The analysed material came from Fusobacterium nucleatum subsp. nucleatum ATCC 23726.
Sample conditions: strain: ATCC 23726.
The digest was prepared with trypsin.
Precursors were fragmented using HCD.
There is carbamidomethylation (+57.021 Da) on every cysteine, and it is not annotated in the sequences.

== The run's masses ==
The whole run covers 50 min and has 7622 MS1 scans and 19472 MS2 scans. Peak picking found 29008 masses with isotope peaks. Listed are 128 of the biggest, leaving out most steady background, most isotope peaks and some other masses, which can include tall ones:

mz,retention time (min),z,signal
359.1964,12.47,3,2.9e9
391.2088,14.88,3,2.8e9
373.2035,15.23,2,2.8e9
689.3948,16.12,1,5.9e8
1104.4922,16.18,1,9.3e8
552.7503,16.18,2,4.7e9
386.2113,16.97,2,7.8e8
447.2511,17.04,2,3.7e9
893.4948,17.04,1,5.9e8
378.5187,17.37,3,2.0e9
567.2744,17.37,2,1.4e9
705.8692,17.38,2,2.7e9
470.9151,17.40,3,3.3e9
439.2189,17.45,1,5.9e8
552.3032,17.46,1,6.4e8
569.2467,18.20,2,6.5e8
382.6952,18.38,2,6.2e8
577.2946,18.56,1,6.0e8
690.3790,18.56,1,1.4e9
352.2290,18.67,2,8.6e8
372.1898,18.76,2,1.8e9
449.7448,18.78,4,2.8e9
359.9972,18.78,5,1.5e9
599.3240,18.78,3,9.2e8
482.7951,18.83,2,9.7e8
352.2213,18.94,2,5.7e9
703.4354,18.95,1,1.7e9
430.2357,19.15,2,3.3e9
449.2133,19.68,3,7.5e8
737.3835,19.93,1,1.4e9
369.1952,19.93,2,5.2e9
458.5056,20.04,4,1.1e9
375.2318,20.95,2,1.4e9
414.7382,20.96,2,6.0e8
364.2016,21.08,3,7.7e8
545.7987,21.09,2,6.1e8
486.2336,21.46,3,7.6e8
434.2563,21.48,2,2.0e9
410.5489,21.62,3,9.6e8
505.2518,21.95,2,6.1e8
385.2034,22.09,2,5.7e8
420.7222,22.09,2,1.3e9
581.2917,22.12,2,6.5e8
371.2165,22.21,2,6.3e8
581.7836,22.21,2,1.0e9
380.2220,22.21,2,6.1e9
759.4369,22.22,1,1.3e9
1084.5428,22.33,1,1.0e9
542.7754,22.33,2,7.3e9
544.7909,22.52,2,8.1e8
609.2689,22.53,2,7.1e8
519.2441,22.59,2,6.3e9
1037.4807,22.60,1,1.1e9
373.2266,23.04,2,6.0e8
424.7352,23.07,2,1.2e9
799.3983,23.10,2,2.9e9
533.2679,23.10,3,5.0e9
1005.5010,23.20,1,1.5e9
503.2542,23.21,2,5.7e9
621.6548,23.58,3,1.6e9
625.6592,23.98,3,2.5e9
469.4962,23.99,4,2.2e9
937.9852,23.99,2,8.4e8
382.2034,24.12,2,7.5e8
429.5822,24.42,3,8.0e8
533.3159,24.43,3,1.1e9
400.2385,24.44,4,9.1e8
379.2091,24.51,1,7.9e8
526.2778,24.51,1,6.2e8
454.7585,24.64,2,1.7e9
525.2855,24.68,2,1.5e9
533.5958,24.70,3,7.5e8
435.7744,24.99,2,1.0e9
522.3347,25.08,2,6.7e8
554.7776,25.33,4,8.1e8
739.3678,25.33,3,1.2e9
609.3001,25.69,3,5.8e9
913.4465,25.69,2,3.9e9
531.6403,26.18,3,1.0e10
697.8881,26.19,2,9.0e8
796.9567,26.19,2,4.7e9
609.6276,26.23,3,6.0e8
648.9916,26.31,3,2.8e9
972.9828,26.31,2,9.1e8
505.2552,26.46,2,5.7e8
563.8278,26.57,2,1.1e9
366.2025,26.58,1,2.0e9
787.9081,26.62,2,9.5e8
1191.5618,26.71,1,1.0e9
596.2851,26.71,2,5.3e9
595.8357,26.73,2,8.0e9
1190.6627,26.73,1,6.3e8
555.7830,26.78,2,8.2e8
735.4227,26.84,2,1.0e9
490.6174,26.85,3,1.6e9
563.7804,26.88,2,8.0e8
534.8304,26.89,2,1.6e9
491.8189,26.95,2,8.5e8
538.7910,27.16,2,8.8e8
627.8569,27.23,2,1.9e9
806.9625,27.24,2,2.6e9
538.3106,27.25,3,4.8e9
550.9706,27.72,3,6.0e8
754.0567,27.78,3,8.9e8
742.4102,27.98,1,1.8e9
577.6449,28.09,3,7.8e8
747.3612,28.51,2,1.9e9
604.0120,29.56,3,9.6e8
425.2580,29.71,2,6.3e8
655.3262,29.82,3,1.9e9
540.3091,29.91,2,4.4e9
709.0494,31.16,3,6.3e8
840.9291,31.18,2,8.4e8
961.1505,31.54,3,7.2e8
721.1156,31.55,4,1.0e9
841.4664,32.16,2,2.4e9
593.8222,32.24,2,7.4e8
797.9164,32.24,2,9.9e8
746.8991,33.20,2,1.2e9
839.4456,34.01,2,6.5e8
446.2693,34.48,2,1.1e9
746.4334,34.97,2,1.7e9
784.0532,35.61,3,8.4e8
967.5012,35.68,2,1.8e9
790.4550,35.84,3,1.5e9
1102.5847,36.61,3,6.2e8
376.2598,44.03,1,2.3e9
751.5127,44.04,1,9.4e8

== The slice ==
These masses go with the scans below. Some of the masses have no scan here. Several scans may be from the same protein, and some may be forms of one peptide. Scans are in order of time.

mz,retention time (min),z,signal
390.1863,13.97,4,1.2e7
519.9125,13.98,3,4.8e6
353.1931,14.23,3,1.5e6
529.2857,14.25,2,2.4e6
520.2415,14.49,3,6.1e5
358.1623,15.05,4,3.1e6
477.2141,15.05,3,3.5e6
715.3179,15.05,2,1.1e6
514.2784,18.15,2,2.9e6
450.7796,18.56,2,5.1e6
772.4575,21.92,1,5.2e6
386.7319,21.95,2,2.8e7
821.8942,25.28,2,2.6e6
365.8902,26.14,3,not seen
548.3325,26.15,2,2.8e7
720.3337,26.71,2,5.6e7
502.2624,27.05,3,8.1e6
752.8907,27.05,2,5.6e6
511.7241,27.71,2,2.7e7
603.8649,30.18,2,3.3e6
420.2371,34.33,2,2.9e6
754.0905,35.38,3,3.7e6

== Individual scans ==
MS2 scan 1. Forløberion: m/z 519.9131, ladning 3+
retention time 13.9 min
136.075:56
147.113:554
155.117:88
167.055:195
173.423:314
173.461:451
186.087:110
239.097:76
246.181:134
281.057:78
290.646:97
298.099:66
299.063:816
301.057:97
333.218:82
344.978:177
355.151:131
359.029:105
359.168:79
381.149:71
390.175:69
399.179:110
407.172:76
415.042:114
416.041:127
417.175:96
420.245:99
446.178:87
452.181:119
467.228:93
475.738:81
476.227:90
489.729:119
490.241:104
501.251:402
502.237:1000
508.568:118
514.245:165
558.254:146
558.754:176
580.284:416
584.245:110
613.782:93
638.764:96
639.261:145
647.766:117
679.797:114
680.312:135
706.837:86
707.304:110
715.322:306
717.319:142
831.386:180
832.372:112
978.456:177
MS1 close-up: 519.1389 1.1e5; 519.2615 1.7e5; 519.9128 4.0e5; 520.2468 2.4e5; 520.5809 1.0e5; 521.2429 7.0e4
Peak labels:
147.113: y1
580.284: b5
715.322: y12(2+)
831.386: y7
978.456: b8
558.754: y9(2+)+i
558.254: y9(2+)
246.181: y2
489.729: b8(2+)
647.766: b11-18(2+)
679.797: y11(2+)
399.179: internal HFN
420.245: y4
290.646: b5(2+)
333.218: y3
359.168: y6(2+)
381.149: internal NEH
Hits:
* KANEHFNHCSSVK: 0.99
From: Glucose-1-phosphate adenylyltransferase, GlgD subunit (glgD, D5RDM0)

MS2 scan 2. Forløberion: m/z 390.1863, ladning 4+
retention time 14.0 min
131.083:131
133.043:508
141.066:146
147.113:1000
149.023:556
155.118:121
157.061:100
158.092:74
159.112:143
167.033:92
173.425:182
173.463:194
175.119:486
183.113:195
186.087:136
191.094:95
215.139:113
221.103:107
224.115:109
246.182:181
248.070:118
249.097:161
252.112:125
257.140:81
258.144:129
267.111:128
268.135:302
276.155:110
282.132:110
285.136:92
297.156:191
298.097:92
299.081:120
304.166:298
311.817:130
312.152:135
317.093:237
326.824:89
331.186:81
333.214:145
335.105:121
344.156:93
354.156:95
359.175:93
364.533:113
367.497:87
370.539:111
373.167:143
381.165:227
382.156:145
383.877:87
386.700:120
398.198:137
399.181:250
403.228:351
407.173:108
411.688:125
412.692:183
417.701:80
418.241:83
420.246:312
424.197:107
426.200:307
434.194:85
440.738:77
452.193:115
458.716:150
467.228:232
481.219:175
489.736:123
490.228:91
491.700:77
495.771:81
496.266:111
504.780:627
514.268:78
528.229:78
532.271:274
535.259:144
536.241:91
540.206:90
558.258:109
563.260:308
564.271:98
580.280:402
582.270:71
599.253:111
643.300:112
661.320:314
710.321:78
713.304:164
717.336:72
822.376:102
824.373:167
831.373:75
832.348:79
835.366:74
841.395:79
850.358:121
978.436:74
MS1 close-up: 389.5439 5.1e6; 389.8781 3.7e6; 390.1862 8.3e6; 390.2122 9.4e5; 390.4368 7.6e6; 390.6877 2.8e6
Same neutral mass as scan 1, at another charge and at about the same time. Recurring here: that scan's b8(2+), y1, y2, y3, y4, y6(2+), y7 and y9(2+).
Peak labels:
147.113: y1
133.043: C(cam) immonium
580.280: b5
420.246: y4
563.260: b5-17
426.200: b4-17
399.181: internal HFN
317.093: internal CSS-18
183.113: b2-17
297.156: b3-17
412.692: b7-17(2+)
246.182: y2
481.219: b8-17(2+)
824.373: b7-17
333.214: y3
489.736: b8(2+)
335.105: internal CSS
452.193: internal ANEH
282.132: b5-17(2+)
558.258: y9(2+)
359.175: y6(2+)
536.241: internal HFNH
326.824: b8(3+)
841.395: b7
710.321: b6-17
831.373: y7
717.336: y6
Hits:
* KANEHFNHCSSVK: 0.99
From: Glucose-1-phosphate adenylyltransferase, GlgD subunit (glgD, D5RDM0)

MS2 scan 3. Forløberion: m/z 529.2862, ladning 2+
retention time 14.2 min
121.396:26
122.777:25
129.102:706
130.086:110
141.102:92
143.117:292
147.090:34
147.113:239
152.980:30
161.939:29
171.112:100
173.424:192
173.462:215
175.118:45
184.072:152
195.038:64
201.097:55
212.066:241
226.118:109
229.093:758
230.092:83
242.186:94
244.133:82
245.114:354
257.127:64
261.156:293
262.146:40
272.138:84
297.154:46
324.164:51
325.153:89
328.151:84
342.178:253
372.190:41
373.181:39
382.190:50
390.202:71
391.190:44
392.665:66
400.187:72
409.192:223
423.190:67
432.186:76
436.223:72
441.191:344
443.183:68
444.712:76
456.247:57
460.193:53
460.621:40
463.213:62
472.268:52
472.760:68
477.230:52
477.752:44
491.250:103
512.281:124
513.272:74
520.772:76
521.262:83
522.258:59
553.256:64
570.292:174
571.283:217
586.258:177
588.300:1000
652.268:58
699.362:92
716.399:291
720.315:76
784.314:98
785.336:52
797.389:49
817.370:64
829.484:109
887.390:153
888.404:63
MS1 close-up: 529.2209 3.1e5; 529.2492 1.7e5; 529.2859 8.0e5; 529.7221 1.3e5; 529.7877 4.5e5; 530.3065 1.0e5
Peak labels:
588.300: y5
229.093: b2
129.102: y1-18
261.156: y2
716.399: y6
342.178: b3
212.066: b2-17
147.113: y1
571.283: y5-17
570.292: y5-18
130.086: y1-17
829.484: y7
491.250: y4
242.186: internal LK
699.362: y6-17
325.153: b3-17
328.151: internal PTE
244.133: y2-17
520.772: prec-17(2+)
390.202: y3
456.247: internal KPTE
201.097: a2
472.268: y8(2+)
324.164: b3-18
372.190: y3-18
Hits:
* NNLKPTENK: 0.99
From: Sodium/glutamate symporter (HMPREF3221_02187, A0A133NFU0)

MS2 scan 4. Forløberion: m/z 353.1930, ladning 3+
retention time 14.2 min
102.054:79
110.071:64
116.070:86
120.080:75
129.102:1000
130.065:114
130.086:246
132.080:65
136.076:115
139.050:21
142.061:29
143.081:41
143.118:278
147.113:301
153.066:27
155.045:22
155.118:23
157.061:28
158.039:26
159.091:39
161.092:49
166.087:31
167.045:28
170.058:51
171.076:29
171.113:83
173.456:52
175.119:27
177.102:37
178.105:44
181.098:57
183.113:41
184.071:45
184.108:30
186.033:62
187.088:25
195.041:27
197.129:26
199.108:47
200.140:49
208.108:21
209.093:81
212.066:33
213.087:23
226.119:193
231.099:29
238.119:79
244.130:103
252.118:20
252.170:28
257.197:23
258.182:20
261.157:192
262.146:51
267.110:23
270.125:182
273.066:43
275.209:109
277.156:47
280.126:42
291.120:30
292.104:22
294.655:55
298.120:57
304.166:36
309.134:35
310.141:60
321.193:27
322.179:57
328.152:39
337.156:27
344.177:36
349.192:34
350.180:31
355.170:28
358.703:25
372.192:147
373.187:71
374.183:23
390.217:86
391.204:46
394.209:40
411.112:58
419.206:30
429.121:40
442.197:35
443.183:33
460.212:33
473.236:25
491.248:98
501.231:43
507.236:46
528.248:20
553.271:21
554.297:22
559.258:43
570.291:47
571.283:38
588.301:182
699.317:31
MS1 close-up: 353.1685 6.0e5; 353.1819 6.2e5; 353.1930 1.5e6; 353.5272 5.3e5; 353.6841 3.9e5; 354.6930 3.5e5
Same neutral mass as scan 3, at another charge and at about the same time. Recurring here: scan 3's y1, y2, y4 and y5.
Peak labels:
129.102: y1-18
147.113: y1
130.086: y1-17
261.157: y2
588.301: y5
372.192: y3-18
244.130: y2-17
491.248: y4
102.054: E immonium
310.141: internal PTE-18
294.655: y5(2+)
570.291: y5-18
328.152: internal PTE
442.197: internal PTEN
212.066: b2-17
473.236: y4-18
187.088: y3-17(2+)
358.703: y6(2+)
Hits:
* NNLKPTENK: 0.99
From: Sodium/glutamate symporter (HMPREF3221_02187, A0A133NFU0)

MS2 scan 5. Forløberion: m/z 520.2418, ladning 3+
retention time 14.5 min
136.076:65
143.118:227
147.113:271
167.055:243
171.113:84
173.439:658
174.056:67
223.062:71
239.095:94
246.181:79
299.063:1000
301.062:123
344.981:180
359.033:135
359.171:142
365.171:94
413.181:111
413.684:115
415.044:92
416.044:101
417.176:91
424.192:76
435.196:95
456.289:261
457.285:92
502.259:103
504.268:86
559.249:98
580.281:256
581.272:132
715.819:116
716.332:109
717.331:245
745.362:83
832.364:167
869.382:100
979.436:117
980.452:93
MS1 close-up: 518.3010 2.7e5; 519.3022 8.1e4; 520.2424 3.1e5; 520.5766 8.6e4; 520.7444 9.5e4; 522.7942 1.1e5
Relative to scan 1, this peptide measures about 0.99 Da heavier. Shared peaks include scan 1's b5, y1, y2 and y6(2+). Shifted by that mass, divided by the ion's charge: scan 1's b8 to 979.436, y7 to 832.364, y12(2+) to 715.819.
Peak labels:
147.113: y1
580.281: b5
717.331: y6
832.364: y7
359.171: y6(2+)
979.436: b8
715.819: y12(2+)
413.684: b7-17(2+)+i
413.181: b7-17(2+)
246.181: y2
Hits:
* KANEHFN[+0.9840]HCSSVK: 0.75
* KAN[+0.9840]EHFNHCSSVK: 0.20
From: Glucose-1-phosphate adenylyltransferase, GlgD subunit (glgD, D5RDM0)

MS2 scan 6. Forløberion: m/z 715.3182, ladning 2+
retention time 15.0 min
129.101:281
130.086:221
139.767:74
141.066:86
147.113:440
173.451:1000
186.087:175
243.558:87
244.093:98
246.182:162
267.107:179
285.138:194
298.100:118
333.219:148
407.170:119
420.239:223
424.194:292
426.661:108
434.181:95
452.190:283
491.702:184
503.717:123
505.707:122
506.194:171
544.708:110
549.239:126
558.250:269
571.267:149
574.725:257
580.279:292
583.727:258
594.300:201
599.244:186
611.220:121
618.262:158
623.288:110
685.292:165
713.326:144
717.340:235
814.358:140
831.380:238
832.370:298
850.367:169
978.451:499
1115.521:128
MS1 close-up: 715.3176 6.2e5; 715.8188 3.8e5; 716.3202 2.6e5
Relative to scan 2, this peptide measures about 128.09 Da lighter. Shared peaks include scan 2's y1, y2, y3, y4, y6, y7 and y9(2+). Shifted by that mass: that scan's b5 to 452.190 (b4 here).
Peak labels:
978.451: y8
147.113: y1
580.279: y5
424.194: a4
452.190: b4
129.101: y1-18
558.250: y9(2+)
583.727: b10-18(2+)
831.380: y7
717.340: y6
420.239: y4
130.086: y1-17
285.138: internal HF
267.107: internal EH
186.087: b2
850.367: b7
246.182: y2
333.219: y3
814.358: y7-17
1115.521: y9
505.707: b8(2+)
298.100: b3-17
244.093: internal NE
434.181: b4-18
Hits:
* ANEHFNHCSSVK: 0.99
From: Glucose-1-phosphate adenylyltransferase, GlgD subunit (glgD, D5RDM0)

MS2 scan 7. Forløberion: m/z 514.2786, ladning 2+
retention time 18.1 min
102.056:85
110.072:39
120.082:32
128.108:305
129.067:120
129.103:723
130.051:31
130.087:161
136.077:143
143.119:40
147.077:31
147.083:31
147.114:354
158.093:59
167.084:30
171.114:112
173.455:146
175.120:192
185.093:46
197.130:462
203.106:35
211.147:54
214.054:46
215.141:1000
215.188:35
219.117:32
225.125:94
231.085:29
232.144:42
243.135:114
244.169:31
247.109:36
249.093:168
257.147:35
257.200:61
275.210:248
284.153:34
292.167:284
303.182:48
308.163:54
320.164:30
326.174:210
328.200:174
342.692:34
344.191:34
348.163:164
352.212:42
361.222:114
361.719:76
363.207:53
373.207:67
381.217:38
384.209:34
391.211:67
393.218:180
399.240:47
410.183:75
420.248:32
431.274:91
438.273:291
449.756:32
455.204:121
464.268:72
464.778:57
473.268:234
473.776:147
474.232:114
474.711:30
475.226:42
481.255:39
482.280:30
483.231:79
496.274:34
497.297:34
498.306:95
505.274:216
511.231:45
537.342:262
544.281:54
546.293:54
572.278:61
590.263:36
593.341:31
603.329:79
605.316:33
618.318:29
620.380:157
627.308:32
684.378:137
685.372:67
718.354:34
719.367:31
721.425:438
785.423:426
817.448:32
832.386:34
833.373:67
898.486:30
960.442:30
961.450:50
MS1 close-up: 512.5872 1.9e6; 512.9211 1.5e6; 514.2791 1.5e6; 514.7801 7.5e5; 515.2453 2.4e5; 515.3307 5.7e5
Peak labels:
215.141: a2
129.103: y1-18
721.425: y6-64
785.423: y6
147.114: y1
438.273: y3
537.342: y4
275.210: y2
505.274: prec-18(2+)
326.174: b3-18
393.218: y6(2+)
348.163: internal TM[+15.9949]V
130.087: y1-17
620.380: y5-64
136.077: Y immonium
684.378: y5
243.135: b2
225.125: b2-18
102.056: a1
257.200: y2-18
572.278: b5-18
384.209: y6-18(2+)
342.692: y5(2+)
817.448: b7-64
449.756: y7(2+)
482.280: prec-64(2+)
Hits:
* EITM[+15.9949]VYKK: 0.99
From: Glucose-1-phosphate adenylyltransferase, GlgD subunit (glgD, D5RDM0)

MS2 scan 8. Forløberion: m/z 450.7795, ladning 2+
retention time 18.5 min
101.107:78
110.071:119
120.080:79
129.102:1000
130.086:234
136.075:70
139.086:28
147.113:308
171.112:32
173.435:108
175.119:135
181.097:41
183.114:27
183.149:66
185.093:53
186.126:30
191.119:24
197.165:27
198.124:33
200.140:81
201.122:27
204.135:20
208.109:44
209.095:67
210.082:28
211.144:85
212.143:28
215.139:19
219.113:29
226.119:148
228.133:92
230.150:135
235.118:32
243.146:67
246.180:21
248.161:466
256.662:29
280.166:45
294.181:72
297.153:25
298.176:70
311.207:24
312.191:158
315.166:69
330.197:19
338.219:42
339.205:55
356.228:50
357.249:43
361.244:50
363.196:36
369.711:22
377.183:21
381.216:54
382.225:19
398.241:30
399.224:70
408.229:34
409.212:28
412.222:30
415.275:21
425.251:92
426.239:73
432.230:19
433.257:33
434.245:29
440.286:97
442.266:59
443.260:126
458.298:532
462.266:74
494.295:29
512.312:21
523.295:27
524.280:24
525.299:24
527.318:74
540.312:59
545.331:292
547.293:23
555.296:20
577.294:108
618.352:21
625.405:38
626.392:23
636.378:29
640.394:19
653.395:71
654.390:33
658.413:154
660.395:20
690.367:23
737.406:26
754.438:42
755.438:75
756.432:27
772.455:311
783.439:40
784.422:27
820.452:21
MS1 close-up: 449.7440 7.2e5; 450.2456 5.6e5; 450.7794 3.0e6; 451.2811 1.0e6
Peak labels:
129.102: y1-18
458.298: y4
248.161: y2
772.455: y7
147.113: y1
545.331: y5
130.086: y1-17
312.191: internal PLT
658.413: y6
226.119: b2-17
230.150: y2-18
443.260: b4
440.286: y4-18
425.251: b4-18
228.133: internal NI
211.144: internal PL
200.140: internal NI-28
101.107: a1
755.438: y7-17
527.318: y5-18
426.239: b4-17
294.181: internal PLT-18
653.395: b6
298.176: internal ISP
399.224: internal SPLT
315.166: internal NIS
243.146: b2
183.149: internal PL-28
540.312: b5
442.266: prec-17(2+)
339.205: b3-17
185.093: internal SP
361.244: y3
356.228: b3
280.166: internal ISP-18
338.219: b3-18
754.438: b7
625.405: a6
636.378: b6-17
183.114: internal IS-18
201.122: internal IS
523.295: b5-17
297.153: internal NIS-18
215.139: internal LT
640.394: y6-18
Hits:
* KNISPLTK: 0.99
From: Glucose-1-phosphate adenylyltransferase, GlgD subunit (glgD, D5RDM0)

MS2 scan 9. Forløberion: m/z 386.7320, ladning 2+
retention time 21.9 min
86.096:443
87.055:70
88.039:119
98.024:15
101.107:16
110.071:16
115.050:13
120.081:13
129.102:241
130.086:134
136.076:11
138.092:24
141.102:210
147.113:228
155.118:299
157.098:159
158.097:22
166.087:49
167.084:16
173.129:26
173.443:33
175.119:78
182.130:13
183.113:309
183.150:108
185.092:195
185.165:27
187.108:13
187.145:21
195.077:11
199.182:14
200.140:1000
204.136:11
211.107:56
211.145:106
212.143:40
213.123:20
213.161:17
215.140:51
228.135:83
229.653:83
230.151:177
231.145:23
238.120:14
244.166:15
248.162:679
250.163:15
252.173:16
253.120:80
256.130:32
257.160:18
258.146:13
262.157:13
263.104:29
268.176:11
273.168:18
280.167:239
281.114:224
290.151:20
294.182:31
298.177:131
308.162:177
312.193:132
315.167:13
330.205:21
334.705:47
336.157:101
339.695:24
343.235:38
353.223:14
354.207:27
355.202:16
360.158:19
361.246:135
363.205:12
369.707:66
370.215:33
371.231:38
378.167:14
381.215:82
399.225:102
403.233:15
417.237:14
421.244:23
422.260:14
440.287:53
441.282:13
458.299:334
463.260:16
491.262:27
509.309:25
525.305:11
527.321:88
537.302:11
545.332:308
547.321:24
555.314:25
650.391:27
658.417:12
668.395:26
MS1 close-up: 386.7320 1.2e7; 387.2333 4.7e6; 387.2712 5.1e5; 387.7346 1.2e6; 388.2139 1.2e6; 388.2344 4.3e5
Against scan 8, this peptide measures about 128.09 Da lighter. The peaks in common include scan 8's y1, y2, y3, y4, y5 and y6. Moved by the same mass: scan 8's b3 to 228.135 (b2 here), b4 to 315.167 (b3 here), b6 to 525.305 (b5 here).
Peak labels:
200.140: a2
248.162: y2
86.096: L/I immonium
458.299: y4
545.332: y5
129.102: y1-18
280.167: internal ISP-18
147.113: y1
185.092: internal SP
230.151: y2-18
157.098: internal SP-28
361.246: y3
130.086: y1-17
312.193: internal PLT
298.177: internal ISP
183.150: internal PL-28
211.145: internal PL
399.225: internal SPLT
527.321: y5-18
228.135: b2
229.653: y4(2+)
87.055: a1
211.107: b2-17
440.287: y4-18
215.140: internal LT
343.235: y3-18
294.182: internal PLT-18
187.145: internal LT-28
273.168: y5(2+)
101.107: K immonium
167.084: internal SP-18
315.167: b3
658.417: y6
525.305: b5
Hits:
* NISPLTK: 0.99
From: Glucose-1-phosphate adenylyltransferase, GlgD subunit (glgD, D5RDM0)

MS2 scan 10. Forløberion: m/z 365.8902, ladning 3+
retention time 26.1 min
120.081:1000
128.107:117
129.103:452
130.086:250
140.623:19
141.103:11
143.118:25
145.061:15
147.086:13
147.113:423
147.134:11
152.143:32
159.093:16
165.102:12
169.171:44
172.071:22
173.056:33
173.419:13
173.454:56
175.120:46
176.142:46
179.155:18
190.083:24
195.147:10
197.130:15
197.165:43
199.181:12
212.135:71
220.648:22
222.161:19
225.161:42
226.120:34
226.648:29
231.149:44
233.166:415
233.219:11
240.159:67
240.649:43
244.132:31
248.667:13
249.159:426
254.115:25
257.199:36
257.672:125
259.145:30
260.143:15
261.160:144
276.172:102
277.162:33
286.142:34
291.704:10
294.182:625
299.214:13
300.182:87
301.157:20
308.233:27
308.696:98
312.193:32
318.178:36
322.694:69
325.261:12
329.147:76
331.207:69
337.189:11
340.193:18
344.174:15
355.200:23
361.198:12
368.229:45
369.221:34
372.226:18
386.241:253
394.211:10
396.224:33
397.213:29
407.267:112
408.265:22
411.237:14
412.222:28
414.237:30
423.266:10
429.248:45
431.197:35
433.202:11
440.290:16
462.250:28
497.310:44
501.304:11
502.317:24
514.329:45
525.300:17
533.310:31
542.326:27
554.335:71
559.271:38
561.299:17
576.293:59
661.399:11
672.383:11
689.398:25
Peak labels:
120.081: F immonium
294.182: y2
129.103: b2(2+)
147.113: y1
233.166: internal IF-28
130.086: y1-17
261.160: internal IF
407.267: y3
276.172: y2-18
554.335: y4
429.248: b4
257.199: b2
286.142: internal DGI
173.056: internal DG
244.132: internal KD
414.237: internal KDGI
412.222: b4-17
542.326: b5
689.398: b6
355.200: b3-17
372.226: b3
525.300: b5-17
145.061: internal DG-28
411.237: b4-18
Hits:
* KKDGIFIFK: 0.99
From: Glucose-1-phosphate adenylyltransferase, GlgD subunit (glgD, D5RDM0)

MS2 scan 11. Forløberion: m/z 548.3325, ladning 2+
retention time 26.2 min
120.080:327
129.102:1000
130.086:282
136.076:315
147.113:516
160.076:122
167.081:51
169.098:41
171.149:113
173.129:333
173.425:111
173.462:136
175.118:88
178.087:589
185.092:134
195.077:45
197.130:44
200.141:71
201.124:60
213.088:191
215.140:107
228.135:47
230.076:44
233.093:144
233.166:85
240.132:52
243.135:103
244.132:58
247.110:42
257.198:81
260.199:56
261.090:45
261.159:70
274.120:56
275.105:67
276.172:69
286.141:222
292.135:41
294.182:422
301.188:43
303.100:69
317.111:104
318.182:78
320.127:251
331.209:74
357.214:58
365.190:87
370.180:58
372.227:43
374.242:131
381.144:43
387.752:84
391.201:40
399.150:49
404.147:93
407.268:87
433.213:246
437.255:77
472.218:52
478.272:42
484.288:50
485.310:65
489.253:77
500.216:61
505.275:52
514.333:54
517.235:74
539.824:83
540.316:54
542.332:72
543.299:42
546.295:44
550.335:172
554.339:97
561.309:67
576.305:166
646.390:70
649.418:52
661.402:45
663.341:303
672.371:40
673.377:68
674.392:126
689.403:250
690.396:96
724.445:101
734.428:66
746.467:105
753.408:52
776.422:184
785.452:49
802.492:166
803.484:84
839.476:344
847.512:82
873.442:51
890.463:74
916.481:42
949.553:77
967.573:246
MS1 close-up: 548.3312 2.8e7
The same neutral mass as scan 10, at another charge and at about the same time. The peaks in common include that scan's b2, b3, b5, b6, y1, y2, y3 and y4.
Peak labels:
129.102: y1-18
147.113: y1
294.182: y2
839.476: y7
120.080: F immonium
130.086: y1-17
689.403: b6
967.573: y8
433.213: internal DGIF
286.141: internal DGI
802.492: b7
724.445: y6
554.339: y4
407.268: y3
539.824: prec-17(2+)
257.198: b2
318.182: internal GIF
949.553: b8
542.332: b5
276.172: y2-18
484.288: y8(2+)
785.452: b7-17
372.227: b3
672.371: b6-17
Hits:
* KKDGIFIFK: 0.99
From: Glucose-1-phosphate adenylyltransferase, GlgD subunit (glgD, D5RDM0)

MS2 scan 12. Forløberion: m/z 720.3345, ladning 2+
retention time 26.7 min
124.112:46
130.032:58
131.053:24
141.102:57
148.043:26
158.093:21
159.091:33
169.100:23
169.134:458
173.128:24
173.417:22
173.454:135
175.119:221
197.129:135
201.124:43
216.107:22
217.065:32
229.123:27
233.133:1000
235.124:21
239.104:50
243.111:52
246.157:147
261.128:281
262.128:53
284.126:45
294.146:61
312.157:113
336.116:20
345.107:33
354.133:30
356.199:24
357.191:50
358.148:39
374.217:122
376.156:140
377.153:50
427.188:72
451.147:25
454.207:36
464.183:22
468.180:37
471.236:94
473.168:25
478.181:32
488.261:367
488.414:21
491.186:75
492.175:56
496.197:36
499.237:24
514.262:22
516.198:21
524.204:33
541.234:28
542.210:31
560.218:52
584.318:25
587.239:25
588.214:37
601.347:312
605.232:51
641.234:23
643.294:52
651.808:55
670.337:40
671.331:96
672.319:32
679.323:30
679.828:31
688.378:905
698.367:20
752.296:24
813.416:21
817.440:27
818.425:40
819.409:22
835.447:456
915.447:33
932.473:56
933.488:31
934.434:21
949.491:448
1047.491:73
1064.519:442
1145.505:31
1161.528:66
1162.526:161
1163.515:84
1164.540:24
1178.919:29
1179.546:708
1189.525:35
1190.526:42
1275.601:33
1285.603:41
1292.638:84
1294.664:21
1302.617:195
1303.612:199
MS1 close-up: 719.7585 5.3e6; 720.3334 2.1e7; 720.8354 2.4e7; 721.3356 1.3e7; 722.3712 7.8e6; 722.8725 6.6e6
Peak labels:
233.133: a2
688.378: y6
1179.546: y10
835.447: y7
949.491: y8
1064.519: y9
488.261: y4
601.347: y5
261.128: b2
175.119: y1
1162.526: y10-17
246.157: y2
376.156: b3
197.129: b2-64
374.217: y3
312.157: b3-64
471.236: y4-17
1292.638: y11
491.186: b4
1047.491: y9-17
427.188: b4-64
1161.528: y10-18
492.175: internal DDNF
932.473: y8-17
243.111: internal NQ
605.232: b5
357.191: y3-17
201.124: internal SL
818.425: y7-17
358.148: b3-18
1275.601: y11-17
345.107: internal DDN
817.440: y7-18
584.318: y5-17
473.168: b4-18
752.296: b6
173.128: internal SL-28
464.183: internal DNFS
158.093: y1-17
Hits:
* M[+15.9949]LDDNFSLNQAR: 0.99
From: Glucose-1-phosphate adenylyltransferase, GlgD subunit (glgD, D5RDM0)

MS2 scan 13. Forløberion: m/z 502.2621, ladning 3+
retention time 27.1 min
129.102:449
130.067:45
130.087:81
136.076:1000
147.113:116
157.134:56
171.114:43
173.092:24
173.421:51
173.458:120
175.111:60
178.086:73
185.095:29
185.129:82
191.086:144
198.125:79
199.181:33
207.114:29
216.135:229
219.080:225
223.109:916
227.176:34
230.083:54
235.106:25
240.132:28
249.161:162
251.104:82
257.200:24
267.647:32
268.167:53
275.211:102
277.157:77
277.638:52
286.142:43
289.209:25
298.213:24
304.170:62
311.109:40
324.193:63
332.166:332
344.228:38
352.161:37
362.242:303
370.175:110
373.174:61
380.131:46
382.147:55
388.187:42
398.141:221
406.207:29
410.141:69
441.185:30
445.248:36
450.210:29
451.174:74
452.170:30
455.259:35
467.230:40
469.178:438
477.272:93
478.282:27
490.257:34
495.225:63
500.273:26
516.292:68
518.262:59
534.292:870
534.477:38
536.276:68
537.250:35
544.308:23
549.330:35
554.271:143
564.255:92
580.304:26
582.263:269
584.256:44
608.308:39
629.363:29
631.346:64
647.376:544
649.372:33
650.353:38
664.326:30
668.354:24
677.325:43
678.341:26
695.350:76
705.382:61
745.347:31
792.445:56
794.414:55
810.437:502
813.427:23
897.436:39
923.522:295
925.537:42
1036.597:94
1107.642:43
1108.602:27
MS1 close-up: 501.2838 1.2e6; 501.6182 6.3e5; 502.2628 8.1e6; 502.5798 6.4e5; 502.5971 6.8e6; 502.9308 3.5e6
Peak labels:
136.076: Y immonium
223.109: a2
534.292: y5
647.376: y6
810.437: y7
129.102: y1-18
469.178: b4
332.166: internal M[+15.9949]AI
362.242: y3
923.522: y8
582.263: b5
216.135: internal SK
219.080: internal M[+15.9949]A
398.141: b3
249.161: internal IY-28
191.086: internal M[+15.9949]A-28
554.271: a5
147.113: y1
275.211: y2
1036.597: y9
477.272: y4
564.255: b5-18
251.104: b2
185.129: internal AI
130.087: y1-17
198.125: internal SK-18
277.157: internal IY
695.350: b6
451.174: b4-18
631.346: b6-64
324.193: y6(2+)
373.174: internal LGDS
518.262: b5-64
792.445: y7-18
157.134: internal AI-28
794.414: b7-64
382.147: internal YM[+15.9949]A
380.131: b3-18
1107.642: y10
171.114: internal LG
286.142: internal LGD
677.325: b6-18
388.187: internal GDSK
311.109: internal YM[+15.9949]
344.228: y3-18
445.248: internal M[+15.9949]AII
227.176: internal II
199.181: internal II-28
267.647: y5(2+)
441.185: a4
629.363: y6-18
257.200: y2-18
298.213: internal AII
Hits:
* SYM[+15.9949]AIIYLGDSKK: 0.99
From: Glucose-1-phosphate adenylyltransferase, GlgD subunit (glgD, D5RDM0)

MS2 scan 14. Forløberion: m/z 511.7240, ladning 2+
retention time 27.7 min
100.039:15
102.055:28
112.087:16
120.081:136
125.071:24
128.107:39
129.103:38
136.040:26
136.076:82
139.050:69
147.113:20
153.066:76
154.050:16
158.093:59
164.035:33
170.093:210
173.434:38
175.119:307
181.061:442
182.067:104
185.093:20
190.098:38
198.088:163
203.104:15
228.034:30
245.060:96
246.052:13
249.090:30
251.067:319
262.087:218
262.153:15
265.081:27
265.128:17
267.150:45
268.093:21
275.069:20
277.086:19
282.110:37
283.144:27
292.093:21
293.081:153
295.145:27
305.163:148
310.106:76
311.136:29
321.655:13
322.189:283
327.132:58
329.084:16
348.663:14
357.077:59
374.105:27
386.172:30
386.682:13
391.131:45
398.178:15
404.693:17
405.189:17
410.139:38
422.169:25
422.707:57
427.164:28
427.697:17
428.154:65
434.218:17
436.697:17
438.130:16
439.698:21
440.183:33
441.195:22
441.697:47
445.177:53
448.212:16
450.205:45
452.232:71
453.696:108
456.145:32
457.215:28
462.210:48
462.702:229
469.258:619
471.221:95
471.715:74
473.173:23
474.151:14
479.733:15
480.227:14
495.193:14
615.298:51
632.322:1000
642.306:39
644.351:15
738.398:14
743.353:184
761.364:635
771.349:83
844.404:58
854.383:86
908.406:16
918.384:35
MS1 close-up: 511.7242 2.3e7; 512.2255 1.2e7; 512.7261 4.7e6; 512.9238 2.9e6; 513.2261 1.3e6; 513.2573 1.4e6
Peak labels:
632.322: y4
761.364: y5
469.258: y3
175.119: y1
322.189: y2
262.087: b2
743.353: y5-18
198.088: b2-64
305.163: y2-17
120.081: F immonium
245.060: b2-17
136.076: Y immonium
452.232: y3-17
158.093: y1-17
844.404: y6-64
327.132: b3-64
615.298: y4-17
267.150: internal FF-28
391.131: b3
440.183: internal EYF
249.090: internal M[+15.9949]E-28
102.055: E immonium
374.105: b3-17
295.145: internal FF
277.086: internal M[+15.9949]E
112.087: R-17 immonium
908.406: y6
Hits:
* NM[+15.9949]EYFFR: 0.99
From: Glucose-1-phosphate adenylyltransferase, GlgD subunit (glgD, D5RDM0)

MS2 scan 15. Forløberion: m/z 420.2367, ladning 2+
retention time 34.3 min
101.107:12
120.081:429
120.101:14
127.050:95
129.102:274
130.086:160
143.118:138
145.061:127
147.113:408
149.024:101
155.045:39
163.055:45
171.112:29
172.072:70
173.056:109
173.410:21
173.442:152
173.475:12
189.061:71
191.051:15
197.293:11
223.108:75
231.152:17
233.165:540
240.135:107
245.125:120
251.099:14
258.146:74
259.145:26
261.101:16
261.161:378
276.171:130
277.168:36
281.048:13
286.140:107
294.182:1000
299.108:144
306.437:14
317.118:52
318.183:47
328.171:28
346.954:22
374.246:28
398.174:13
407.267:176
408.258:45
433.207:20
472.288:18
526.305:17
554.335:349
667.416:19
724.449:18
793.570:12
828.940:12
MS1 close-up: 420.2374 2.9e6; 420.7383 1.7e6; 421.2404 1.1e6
Against scan 10, the neutral mass is about 256.19 Da lighter. Shared peaks include scan 10's y1, y2, y3 and y4. Shifted by that mass: scan 10's b4 to 173.056 (b2 here), b5 to 286.140 (b3 here), b6 to 433.207 (b4 here).
Peak labels:
294.182: y2
233.165: internal IF-28
120.081: F immonium
147.113: y1
261.161: internal IF
554.335: y4
129.102: y1-18
407.267: y3
130.086: y1-17
143.118: internal GI-28
276.171: y2-18
145.061: a2
173.056: b2
286.140: b3
258.146: a3
318.183: internal GIF
155.045: b2-18
171.112: internal GI
374.246: internal IFI
433.207: b4
667.416: y5
101.107: K immonium
Hits:
* DGIFIFK: 0.99
From: Glucose-1-phosphate adenylyltransferase, GlgD subunit (glgD, D5RDM0)

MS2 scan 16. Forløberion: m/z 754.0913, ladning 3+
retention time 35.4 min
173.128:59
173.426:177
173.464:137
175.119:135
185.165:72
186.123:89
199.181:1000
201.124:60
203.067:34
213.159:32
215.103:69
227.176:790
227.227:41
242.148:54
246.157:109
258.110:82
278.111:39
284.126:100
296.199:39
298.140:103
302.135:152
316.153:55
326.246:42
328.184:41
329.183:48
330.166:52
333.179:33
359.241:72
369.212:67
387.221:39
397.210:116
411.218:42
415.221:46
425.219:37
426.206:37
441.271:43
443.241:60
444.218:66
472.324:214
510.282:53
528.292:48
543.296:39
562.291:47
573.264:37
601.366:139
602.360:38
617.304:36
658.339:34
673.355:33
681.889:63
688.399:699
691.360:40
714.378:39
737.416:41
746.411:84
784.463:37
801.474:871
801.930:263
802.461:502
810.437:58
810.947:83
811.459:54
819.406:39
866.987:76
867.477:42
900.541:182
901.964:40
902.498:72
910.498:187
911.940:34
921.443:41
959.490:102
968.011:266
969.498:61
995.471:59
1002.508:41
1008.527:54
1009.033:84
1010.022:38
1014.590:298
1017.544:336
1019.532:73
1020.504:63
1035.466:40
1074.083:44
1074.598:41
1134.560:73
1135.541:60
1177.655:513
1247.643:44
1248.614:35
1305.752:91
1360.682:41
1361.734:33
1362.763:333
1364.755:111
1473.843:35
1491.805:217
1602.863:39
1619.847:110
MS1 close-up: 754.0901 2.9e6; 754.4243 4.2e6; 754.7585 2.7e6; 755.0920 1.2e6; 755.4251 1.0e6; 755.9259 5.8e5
Peak labels:
199.181: a2
801.474: y7
227.176: b2
688.399: y6
1177.655: y10
1017.544: y18(2+)
1362.763: y12
1014.590: y9
968.011: y17(2+)
801.930: y14-17(2+)
1491.805: y13
472.324: y4
910.498: y16(2+)
900.541: y8
302.135: internal VDS
601.366: y5
175.119: y1
1619.847: y14
246.157: y2
959.490: y17-17(2+)
284.126: internal VDS-18
1305.752: y11
186.123: internal GK
746.411: y13(2+)
1009.033: y18-17(2+)
258.110: internal QE
866.987: y15(2+)
185.165: internal LV-28
359.241: y3
215.103: internal VD
681.889: y12(2+)
201.124: internal SI
173.128: internal SI-28
810.437: y14(2+)
1008.527: y18-18(2+)
242.148: internal IQ
330.166: internal LSE
329.183: internal SIQ
415.221: internal LVDS
1074.083: y19(2+)
441.271: b4
326.246: b3
737.416: y13-18(2+)
328.184: internal LVD
1602.863: y14-17
278.111: internal YN
784.463: y7-17
203.067: internal DS
213.159: internal LV
Hits:
* LLVDSIQEGKYNVLSELIAR: 0.50
* LLVDSIQEGKYNVLSEIIAR: 0.50
From: Glucose-1-phosphate adenylyltransferase, GlgD subunit (glgD, D5RDM0)

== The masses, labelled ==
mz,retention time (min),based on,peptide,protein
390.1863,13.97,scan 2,KANEHFNHCSSVK,glgD
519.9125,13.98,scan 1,KANEHFNHCSSVK,glgD
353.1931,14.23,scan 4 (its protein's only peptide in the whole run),NNLKPTENK,Sodium/glutamate symporter (A0A133NFU0) (rests on one peptide)
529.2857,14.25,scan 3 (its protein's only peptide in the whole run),NNLKPTENK,Sodium/glutamate symporter (A0A133NFU0) (rests on one peptide)
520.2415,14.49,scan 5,KANEHFN[+0.9840]HCSSVK (site uncertain),glgD
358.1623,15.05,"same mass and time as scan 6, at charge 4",ANEHFNHCSSVK,glgD
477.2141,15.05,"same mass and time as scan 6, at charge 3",ANEHFNHCSSVK,glgD
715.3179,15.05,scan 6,ANEHFNHCSSVK,glgD
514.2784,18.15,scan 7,EITM[+15.9949]VYKK,glgD
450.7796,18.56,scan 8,KNISPLTK,glgD
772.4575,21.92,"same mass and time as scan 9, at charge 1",NISPLTK,glgD
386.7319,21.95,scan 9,NISPLTK,glgD
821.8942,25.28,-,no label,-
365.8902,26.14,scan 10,KKDGIFIFK,glgD
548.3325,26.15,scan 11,KKDGIFIFK,glgD
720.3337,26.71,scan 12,M[+15.9949]LDDNFSLNQAR,glgD
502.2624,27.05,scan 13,SYM[+15.9949]AIIYLGDSKK,glgD
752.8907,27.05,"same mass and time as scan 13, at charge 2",SYM[+15.9949]AIIYLGDSKK,glgD
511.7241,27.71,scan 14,NM[+15.9949]EYFFR,glgD
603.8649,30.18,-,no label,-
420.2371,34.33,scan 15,DGIFIFK,glgD
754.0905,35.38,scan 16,LLVDSIQEGKYNVLSELIAR (I or L uncertain),glgD

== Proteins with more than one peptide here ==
- Scans 1, 2, 5, 6, 7, 8, 9, 10, 11, 12, 13, 14, 15 and 16: 11 peptides of Glucose-1-phosphate adenylyltransferase, GlgD subunit (glgD, D5RDM0). These scans cover residues 4-23, 81-89, 91-102, 106-112, 144-151, 154-166 and 203-222 of its 387 residues.